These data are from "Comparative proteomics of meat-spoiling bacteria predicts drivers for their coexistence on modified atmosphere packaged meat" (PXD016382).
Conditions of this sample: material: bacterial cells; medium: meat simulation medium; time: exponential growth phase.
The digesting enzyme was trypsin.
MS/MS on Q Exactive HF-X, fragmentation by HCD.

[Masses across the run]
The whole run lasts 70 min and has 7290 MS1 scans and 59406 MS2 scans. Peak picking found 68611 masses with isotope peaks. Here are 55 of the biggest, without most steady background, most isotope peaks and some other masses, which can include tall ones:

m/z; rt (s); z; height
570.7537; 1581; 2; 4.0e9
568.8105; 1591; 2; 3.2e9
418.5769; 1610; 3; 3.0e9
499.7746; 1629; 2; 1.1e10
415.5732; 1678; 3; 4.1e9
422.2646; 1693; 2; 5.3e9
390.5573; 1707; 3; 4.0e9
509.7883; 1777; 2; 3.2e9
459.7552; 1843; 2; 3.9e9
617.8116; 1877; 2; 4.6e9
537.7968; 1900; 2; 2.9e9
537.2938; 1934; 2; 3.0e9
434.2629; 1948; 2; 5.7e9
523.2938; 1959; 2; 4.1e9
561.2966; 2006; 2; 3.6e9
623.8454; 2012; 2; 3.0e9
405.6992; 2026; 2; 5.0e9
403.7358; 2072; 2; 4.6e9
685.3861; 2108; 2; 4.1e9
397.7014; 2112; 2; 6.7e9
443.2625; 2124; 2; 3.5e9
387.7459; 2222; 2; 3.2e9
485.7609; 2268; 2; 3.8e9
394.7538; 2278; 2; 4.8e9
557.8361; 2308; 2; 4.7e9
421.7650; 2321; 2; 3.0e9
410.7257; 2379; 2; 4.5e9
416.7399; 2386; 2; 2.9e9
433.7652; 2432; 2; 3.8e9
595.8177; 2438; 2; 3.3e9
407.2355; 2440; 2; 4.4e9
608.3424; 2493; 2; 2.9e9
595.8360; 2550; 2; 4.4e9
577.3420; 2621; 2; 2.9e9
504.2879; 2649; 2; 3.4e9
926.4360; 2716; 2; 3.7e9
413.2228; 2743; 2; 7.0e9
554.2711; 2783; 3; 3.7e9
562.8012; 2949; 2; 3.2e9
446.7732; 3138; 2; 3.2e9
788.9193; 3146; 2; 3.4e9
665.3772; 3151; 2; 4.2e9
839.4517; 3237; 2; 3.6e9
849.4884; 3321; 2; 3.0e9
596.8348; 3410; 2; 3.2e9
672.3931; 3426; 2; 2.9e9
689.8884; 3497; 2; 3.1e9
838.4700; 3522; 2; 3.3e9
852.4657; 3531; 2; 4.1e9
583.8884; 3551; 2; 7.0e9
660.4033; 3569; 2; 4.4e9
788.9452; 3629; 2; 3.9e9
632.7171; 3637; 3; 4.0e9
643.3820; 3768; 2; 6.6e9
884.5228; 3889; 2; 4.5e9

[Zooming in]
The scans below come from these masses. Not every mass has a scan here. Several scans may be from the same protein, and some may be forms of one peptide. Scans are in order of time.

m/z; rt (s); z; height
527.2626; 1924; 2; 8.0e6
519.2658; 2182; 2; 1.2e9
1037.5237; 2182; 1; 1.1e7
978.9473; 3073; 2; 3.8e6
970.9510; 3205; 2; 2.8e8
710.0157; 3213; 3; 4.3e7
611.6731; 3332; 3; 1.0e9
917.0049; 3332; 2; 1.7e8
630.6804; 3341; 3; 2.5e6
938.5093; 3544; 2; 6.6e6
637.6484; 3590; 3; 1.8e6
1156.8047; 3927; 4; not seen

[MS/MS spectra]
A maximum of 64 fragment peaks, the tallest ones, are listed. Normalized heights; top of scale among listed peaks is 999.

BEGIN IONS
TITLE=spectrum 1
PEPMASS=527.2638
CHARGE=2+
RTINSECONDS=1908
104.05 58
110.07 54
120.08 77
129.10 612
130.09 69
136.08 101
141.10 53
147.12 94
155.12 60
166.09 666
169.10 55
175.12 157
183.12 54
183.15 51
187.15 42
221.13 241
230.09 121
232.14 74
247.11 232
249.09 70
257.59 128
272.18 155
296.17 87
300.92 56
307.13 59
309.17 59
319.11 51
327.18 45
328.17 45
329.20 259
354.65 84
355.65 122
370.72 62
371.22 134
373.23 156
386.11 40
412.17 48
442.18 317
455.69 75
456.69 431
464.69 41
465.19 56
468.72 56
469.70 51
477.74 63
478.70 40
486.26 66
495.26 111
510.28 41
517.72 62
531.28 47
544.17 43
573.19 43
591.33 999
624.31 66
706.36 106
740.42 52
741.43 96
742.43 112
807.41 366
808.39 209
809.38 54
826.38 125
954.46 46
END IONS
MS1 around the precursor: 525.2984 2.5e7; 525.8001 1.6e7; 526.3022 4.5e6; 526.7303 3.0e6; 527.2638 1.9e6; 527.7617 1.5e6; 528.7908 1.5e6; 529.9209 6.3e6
Plausible peptides: {"VM[Oxidation]TDPYVGR": "near certain, 99%"}
Interpreted peaks: y5 = 591.33, y7 = 807.41, b2 = 247.11, y1 = 175.12, precursor-CH4SO^2 = 495.26, y6 = 706.36, imm(Y) = 136.08, y5^2 = 296.17, y2 = 232.14, imm(M) = 104.05, y8-H2O^2 = 468.72, b2-CH4SO = 183.12, y8 = 954.46

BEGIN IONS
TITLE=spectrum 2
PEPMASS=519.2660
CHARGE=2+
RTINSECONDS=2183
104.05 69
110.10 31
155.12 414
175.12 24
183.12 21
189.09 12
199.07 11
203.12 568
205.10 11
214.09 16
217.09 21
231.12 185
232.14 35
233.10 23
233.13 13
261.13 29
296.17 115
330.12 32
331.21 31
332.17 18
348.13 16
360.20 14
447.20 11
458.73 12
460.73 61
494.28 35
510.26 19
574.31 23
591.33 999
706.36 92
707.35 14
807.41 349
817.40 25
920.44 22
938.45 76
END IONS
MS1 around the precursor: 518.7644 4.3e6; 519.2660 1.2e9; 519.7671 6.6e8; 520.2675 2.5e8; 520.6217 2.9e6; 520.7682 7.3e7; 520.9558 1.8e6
Compared with scan 1, this peptide measures about 16.00 Da lighter. The peaks in common include that scan's y1, y2, y5, y5^2, y6 and y7. Moved by the same mass: scan 1's b2 to 231.12, y8 to 938.45.
Plausible peptides: {"VMTDPYVGR": "near certain, 99%"}
Interpreted peaks: y5 = 591.33, a2 = 203.12, y7 = 807.41, b2 = 231.12, y5^2 = 296.17, y6 = 706.36, y8 = 938.45, imm(M) = 104.05, y8-H2O^2 = 460.73, y4 = 494.28, y2 = 232.14, internal MTD-H2O = 330.12, y3 = 331.21, internal PY = 261.13, y1 = 175.12, y5-NH3 = 574.31, internal MT = 233.10, y8-H2O = 920.44, internal TD = 217.09, precursor-H2O^2 = 510.26, b3 = 332.17, internal MTD = 348.13, internal PYV = 360.20, internal PY-CO = 233.13, internal TD-CO = 189.09, internal MT-CO = 205.10, internal TD-H2O = 199.07, b4 = 447.20

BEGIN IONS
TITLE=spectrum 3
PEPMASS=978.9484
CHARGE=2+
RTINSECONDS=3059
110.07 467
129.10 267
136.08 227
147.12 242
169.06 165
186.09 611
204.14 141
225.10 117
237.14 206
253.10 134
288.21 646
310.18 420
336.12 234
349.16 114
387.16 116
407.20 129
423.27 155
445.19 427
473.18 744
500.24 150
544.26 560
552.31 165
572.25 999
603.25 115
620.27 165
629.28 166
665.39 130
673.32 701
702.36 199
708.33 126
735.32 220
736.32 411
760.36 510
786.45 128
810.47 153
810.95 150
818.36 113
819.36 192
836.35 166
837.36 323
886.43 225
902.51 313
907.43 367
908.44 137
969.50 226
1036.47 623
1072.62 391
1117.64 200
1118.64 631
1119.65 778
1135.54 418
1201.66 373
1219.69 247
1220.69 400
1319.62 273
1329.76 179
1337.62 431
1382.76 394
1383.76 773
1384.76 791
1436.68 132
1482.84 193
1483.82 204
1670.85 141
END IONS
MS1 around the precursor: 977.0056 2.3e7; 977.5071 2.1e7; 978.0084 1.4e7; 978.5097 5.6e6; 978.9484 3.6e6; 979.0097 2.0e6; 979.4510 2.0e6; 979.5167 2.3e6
Plausible peptides: {"GQYGDVW[Oxidation]VEFSPNEEGK": "very likely, 90%"}
Interpreted peaks: y6 = 673.32, y9 = 1036.47, b2 = 186.09, y7 = 760.36, y11 = 1337.62, y10 = 1135.54, y8 = 907.43, y11-H2O = 1319.62, y1-H2O = 129.10, y1 = 147.12, internal YGD = 336.12, imm(Y) = 136.08, b6 = 620.27, b2-NH3 = 169.06, y2 = 204.14, y12 = 1436.68, b6-NH3 = 603.25, b3 = 349.16

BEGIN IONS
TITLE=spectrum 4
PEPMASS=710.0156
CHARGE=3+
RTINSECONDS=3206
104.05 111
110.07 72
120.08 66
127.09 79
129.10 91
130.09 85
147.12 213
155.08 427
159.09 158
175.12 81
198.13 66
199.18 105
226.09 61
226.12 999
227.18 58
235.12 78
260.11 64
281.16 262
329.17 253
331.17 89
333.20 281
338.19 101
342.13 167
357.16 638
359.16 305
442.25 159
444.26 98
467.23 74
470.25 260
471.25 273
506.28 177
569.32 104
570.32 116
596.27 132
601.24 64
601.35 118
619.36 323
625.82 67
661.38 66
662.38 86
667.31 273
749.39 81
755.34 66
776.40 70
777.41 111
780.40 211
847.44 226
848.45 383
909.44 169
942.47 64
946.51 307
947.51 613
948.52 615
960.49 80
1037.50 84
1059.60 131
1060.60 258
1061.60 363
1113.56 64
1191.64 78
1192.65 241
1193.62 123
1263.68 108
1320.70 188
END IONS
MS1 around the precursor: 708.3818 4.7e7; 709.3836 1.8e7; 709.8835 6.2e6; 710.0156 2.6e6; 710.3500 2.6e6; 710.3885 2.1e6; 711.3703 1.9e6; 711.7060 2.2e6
Plausible peptides: {"PHTVAIPEDMQELAEEYR": "near certain, 99%"}
Interpreted peaks: b6 = 619.36, y5 = 667.31, y6 = 780.40, b5 = 506.28, y7 = 909.44, y4 = 596.27, b6-H2O = 601.35, imm(M) = 104.05, y2 = 338.19, y8 = 1037.50, y1 = 175.12, b9 = 960.49, b2 = 235.12, y3 = 467.23, imm(H) = 110.07, y12^2 = 755.34, b9-H2O = 942.47

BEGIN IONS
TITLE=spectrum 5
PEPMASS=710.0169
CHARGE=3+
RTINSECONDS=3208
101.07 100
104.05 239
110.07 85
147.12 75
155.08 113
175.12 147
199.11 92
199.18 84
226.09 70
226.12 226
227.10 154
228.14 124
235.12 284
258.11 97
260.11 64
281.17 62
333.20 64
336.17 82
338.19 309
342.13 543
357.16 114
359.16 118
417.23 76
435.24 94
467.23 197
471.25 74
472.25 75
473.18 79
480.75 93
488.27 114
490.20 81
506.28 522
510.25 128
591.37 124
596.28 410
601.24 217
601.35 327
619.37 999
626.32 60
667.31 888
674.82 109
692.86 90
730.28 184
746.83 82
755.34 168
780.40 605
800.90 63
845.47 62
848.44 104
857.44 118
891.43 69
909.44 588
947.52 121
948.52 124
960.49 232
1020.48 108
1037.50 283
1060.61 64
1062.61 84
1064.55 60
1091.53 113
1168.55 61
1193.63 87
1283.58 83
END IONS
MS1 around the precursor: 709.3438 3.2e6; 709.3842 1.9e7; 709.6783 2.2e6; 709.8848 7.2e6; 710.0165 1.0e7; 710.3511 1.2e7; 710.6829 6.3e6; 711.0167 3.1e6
The same precursor as scan 4 and at about the same time. Recurring here: scan 4's y2, y3, y4, y5, y6, y7, y8 and y12^2.
Plausible peptides: {"PHTVAIPEDMQELAEEYR": "near certain, 99%"}
Interpreted peaks: b6 = 619.37, y5 = 667.31, y6 = 780.40, y7 = 909.44, internal PED = 342.13, b5 = 506.28, y4 = 596.28, b6-H2O = 601.35, y2 = 338.19, b2 = 235.12, y8 = 1037.50, imm(M) = 104.05, b9 = 960.49, internal PEDMQ = 601.24, y3 = 467.23, internal PEDMQE = 730.28, y12^2 = 755.34, internal PE = 227.10, y1 = 175.12, y8-H2O^2 = 510.25, a6 = 591.37, b5-H2O = 488.27, b10 = 1091.53, b12^2 = 674.82, y8-NH3 = 1020.48, imm(Q) = 101.07, internal QE = 258.11, b4 = 435.24, b9^2 = 480.75, internal PE-CO = 199.11, imm(H) = 110.07, y10 = 1283.58, y12-NH3^2 = 746.83, b3 = 336.17, internal PEDM = 473.18, b4-H2O = 417.23, y7-H2O = 891.43, internal MQ = 260.11, b8 = 845.47, y9 = 1168.55

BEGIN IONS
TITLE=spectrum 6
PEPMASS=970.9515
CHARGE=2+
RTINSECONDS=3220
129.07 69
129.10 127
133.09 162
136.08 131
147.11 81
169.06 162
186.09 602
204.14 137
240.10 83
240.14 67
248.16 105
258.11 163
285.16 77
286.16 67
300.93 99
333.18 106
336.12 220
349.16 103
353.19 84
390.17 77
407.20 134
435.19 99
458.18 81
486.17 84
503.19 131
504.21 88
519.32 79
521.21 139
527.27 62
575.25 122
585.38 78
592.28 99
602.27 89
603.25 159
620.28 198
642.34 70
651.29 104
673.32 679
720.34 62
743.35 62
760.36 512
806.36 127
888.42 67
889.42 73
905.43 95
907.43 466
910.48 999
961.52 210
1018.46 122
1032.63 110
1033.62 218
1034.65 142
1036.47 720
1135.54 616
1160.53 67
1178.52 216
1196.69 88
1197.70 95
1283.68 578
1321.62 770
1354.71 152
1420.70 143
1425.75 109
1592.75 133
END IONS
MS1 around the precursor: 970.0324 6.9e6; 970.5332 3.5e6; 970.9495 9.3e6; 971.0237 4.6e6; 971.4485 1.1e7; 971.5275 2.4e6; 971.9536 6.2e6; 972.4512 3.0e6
Against scan 3, the neutral mass is about 15.99 Da lighter. The peaks in common include that scan's b6, y1, y2, y6, y7, y8, y9 and y10. Shifted by that mass: that scan's y11 to 1321.62, y12 to 1420.70.
Plausible peptides: {"GQYGDVWVEFSPNEEGK": "near certain, 99%"}
Interpreted peaks: y11 = 1321.62, y9 = 1036.47, y6 = 673.32, y10 = 1135.54, b2 = 186.09, y7 = 760.36, y8 = 907.43, internal YGD = 336.12, b6 = 620.28, b2-NH3 = 169.06, b6-NH3 = 603.25, y12 = 1420.70, b5 = 521.21, y2 = 204.14, y14 = 1592.75, imm(Y) = 136.08, b5-H2O = 503.19, y1-H2O = 129.10, b7 = 806.36, y9-H2O = 1018.46, y3 = 333.18, b3 = 349.16, internal YGDV = 435.19, a6 = 592.28, b8 = 905.43, b6-H2O = 602.27, y1 = 147.11, y8-H2O = 889.42, internal VW = 286.16
Probable co-eluting peptide: GIITMAAPSEVNGDSPIIR (2+, m/z 971.02): y5 = 585.38, y12 = 1283.68, y13 = 1354.71, y14 = 1425.75

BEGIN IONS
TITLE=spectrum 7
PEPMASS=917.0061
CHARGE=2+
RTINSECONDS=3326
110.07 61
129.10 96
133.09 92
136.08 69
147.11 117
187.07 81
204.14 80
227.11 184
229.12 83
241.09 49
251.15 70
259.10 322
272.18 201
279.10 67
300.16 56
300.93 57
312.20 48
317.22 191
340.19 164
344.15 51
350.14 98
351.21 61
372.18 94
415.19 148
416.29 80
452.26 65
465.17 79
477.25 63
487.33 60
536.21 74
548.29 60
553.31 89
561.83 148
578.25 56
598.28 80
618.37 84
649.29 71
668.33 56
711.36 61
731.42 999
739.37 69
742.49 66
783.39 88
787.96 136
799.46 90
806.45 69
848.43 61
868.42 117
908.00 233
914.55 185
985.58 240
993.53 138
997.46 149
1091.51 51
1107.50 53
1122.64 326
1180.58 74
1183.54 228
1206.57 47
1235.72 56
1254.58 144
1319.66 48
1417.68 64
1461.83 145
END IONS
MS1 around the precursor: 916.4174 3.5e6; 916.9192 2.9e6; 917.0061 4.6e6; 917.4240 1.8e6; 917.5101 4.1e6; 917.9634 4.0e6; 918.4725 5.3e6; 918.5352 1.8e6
Plausible peptides: {"EEIPEIHAGDIAAAVGLK": "near certain, 99%"}
Interpreted peaks: y15^2 = 731.42, y12 = 1122.64, b2 = 259.10, y11 = 985.58, precursor-H2O^2 = 908.00, y3 = 317.22, y10 = 914.55, internal PE = 227.11, internal EIP = 340.19, y12^2 = 561.83, y15 = 1461.83, y16^2 = 787.96, y1 = 147.11, y1-H2O = 129.10, b3 = 372.18, y12-NH3^2 = 553.31, y13^2 = 618.37, internal DI = 229.12, y4 = 416.29, b5 = 598.28, internal IH = 251.15, y8 = 742.49, internal PEIH = 477.25, b6 = 711.36, b7 = 848.43, imm(H) = 110.07, y5 = 487.33, internal PEIHA = 548.29, y13 = 1235.72, b10 = 1091.51, b2-H2O = 241.09
Probable co-eluting peptide: ADIDYAWEEADTTFGK (2+, m/z 916.42): b2 = 187.07, y2 = 204.14, b3 = 300.16, y3 = 351.21, b4 = 415.19, y4 = 452.26, b5 = 578.25, b6 = 649.29, y6 = 668.33, y7 = 739.37, y8 = 868.42, y9 = 997.46, y10 = 1183.54, y11 = 1254.58

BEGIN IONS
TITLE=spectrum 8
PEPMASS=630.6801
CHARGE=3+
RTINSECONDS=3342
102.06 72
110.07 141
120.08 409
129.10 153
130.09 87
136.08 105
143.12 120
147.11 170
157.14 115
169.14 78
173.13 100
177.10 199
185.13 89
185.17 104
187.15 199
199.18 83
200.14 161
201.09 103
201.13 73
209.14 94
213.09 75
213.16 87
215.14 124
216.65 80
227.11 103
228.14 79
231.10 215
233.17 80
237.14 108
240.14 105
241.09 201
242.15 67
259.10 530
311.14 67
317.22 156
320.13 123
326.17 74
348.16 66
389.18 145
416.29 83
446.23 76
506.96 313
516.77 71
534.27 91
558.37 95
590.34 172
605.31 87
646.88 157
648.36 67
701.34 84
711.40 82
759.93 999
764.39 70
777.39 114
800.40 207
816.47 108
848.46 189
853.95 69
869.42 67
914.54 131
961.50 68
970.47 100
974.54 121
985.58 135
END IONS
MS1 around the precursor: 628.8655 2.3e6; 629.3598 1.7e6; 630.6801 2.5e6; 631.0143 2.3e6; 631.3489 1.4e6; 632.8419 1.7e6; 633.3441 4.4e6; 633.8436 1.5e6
Relative to scan 7, this peptide measures about 57.02 Da heavier. Recurring here: scan 7's b2, y1, y3, y4, y10 and y11. Shifted by that mass, divided by the ion's charge: scan 7's y12^2 to 590.34, y13^2 to 646.88, y15^2 to 759.93, y16^2 to 816.47.
Plausible peptides: {"EEIPEIH[Carbamidomethyl]AGDIAAAVGLK": "very likely, 90%"}
Interpreted peaks: y15^2 = 759.93, b2 = 259.10, y15^3 = 506.96, a2 = 231.10, b2-H2O = 241.09, y12^2 = 590.34, y1 = 147.11, y13^2 = 646.88, y3 = 317.22, y1-H2O = 129.10, imm(H) = 110.07, y11 = 985.58, y10 = 914.54, y16^2 = 816.47, y6 = 558.37, internal PEIH[Carbamidomethyl] = 534.27, y1-NH3 = 130.09, internal PEIH[Carbamidomethyl]A = 605.31, y4 = 416.29, y14^2 = 711.40, internal AVG = 228.14, a1 = 102.06, internal AAV = 242.15

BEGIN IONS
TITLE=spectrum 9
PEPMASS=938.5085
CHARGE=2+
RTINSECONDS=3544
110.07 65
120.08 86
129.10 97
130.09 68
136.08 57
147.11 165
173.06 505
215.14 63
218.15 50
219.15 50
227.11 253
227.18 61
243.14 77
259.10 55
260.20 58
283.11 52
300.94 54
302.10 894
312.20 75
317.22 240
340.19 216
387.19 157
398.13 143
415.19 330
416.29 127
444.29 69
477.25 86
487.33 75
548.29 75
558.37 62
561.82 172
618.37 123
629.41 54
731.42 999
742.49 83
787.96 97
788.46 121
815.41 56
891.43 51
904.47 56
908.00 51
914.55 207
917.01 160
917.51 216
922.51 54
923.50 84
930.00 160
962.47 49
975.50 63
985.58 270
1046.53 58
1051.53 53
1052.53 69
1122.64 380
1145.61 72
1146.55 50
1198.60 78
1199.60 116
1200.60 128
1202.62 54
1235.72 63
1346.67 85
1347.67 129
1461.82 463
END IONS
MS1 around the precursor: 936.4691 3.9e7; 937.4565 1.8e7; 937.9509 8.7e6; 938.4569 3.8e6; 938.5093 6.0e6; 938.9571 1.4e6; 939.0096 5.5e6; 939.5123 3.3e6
Relative to scan 8, this peptide measures about 14.02 Da lighter. The peaks in common include scan 8's y1, y3, y4, y6, y10 and y11.
Plausible peptides: {"[Carbamyl]-EEIPEIHAGDIAAAVGLK": "very likely, 90%"}
Interpreted peaks: y15^2 = 731.42, b2 = 302.10, b1 = 173.06, y15 = 1461.82, y12 = 1122.64, b3 = 415.19, y11 = 985.58, internal PE = 227.11, y3 = 317.22, internal EIP = 340.19, y10 = 914.55, y12^2 = 561.82, y1 = 147.11, precursor-NH3^2 = 930.00, a3 = 387.19, y4 = 416.29, y13^2 = 618.37, y16^2 iso1 = 788.46, y1-H2O = 129.10, y16^2 = 787.96, internal PEIH = 477.25, y8 = 742.49, internal EI = 243.14, internal PEIHA = 548.29, y5 = 487.33, y1-NH3 = 130.09, imm(H) = 110.07, y13 = 1235.72, internal EI-CO = 215.14, y6 = 558.37, y2 = 260.20, y7 = 629.41, b7 = 891.43, b8 = 962.47

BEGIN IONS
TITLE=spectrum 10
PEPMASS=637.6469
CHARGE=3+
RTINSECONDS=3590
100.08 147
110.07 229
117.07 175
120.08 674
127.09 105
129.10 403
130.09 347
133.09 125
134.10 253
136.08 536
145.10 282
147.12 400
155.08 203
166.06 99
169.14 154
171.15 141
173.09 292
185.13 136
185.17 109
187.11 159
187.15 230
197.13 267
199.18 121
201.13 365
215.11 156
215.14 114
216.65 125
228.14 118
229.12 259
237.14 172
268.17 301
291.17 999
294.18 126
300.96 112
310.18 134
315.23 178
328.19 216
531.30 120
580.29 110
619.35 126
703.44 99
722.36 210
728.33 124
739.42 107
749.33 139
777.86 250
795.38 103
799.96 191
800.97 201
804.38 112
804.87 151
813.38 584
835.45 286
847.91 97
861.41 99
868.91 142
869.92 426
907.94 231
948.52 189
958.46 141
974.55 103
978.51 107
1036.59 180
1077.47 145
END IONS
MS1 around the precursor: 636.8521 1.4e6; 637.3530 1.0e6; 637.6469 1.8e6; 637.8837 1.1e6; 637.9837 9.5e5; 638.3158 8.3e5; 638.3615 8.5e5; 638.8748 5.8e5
Plausible peptides: {"ATLAVEFYPVVC[Carbamidomethyl]GTAFK + a calcium ion in place of two protons (+37.947 Da) (site open)": "toss-up, 40%", "something unlisted": "toss-up, 60%"}
Interpreted peaks: imm(F) = 120.08, y14^2 = 813.38, imm(Y) = 136.08, y15^2 = 869.92, y1-H2O = 129.10, y1 = 147.12, y1-NH3 = 130.09, b3-H2O = 268.17, b2 = 173.09, a2 = 145.10, y13^2 = 777.86, b2-H2O = 155.08, y14-NH3^2 = 804.87, y2 = 294.18, y12^2 = 728.33, y14-H2O^2 = 804.38, y15^3 = 580.29, y9 = 978.51, y15-NH3^2 = 861.41

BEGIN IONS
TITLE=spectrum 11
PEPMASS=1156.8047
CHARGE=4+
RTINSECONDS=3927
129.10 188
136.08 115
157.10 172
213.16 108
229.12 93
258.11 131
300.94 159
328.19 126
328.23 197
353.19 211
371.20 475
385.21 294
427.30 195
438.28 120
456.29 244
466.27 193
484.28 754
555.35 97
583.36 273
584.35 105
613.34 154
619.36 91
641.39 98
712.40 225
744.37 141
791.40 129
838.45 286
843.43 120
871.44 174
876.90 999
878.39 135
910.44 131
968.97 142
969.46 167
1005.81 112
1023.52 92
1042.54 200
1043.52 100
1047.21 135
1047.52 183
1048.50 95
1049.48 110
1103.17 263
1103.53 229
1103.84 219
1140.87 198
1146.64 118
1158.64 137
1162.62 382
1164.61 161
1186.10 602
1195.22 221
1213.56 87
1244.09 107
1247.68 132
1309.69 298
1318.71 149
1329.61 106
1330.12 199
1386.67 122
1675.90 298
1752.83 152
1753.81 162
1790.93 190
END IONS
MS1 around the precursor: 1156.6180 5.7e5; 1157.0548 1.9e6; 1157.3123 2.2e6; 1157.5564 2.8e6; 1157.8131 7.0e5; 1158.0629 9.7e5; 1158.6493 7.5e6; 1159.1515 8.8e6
Plausible peptides: {"GVVDLVEMQAYLYENELGDDPHTVAIPEDMQELAEEYRDK": "very likely, 90%"}
Interpreted peaks: y14^2 = 876.90, b5 = 484.28, b4 = 371.20, b6 = 583.36, a5 = 456.29, b7 = 712.40, b4-H2O = 353.19, b10 = 1042.54, y23^2 iso1 = 1330.12, b5-H2O = 466.27, a2 = 129.10, b2 = 157.10, y16^2 = 968.97, y7 = 910.44, internal VDL = 328.19, imm(Y) = 136.08, y23^2 = 1329.61, a6 = 555.35, y27^3 = 1048.50, y8 = 1023.52, internal PHTVAI = 619.36

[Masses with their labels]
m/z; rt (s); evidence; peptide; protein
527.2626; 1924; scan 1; VM[Oxidation]TDPYVGR; fusA
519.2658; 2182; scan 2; VMTDPYVGR; fusA
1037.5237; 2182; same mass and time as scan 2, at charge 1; VMTDPYVGR; fusA
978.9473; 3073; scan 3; GQYGDVW[Oxidation]VEFSPNEEGK; fusA
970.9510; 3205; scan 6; GQYGDVWVEFSPNEEGK; fusA
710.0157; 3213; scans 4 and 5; PHTVAIPEDMQELAEEYR; fusA
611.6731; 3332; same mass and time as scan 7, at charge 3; EEIPEIHAGDIAAAVGLK; fusA
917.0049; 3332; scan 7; EEIPEIHAGDIAAAVGLK; fusA
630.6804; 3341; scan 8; EEIPEIH[Carbamidomethyl]AGDIAAAVGLK; fusA
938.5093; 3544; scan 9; [Carbamyl]-EEIPEIHAGDIAAAVGLK; fusA
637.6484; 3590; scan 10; ATLAVEFYPVVC[Carbamidomethyl]GTAFK with a calcium ion in place of two protons (+37.947 Da) (unlocalised) (only a guess); fusA, if the peptide is right
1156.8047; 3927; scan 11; GVVDLVEMQAYLYENELGDDPHTVAIPEDMQELAEEYRDK; fusA

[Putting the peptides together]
- Scans 1, 2, 3, 4, 5, 6, 7, 8, 9 and 11: 5 peptides of Elongation factor G (fusA, A0A1D2JVD7). These scans cover residues 174-213, 314-322, 362-379 and 502-518 of its 691 residues. Scan 10 may belong here too.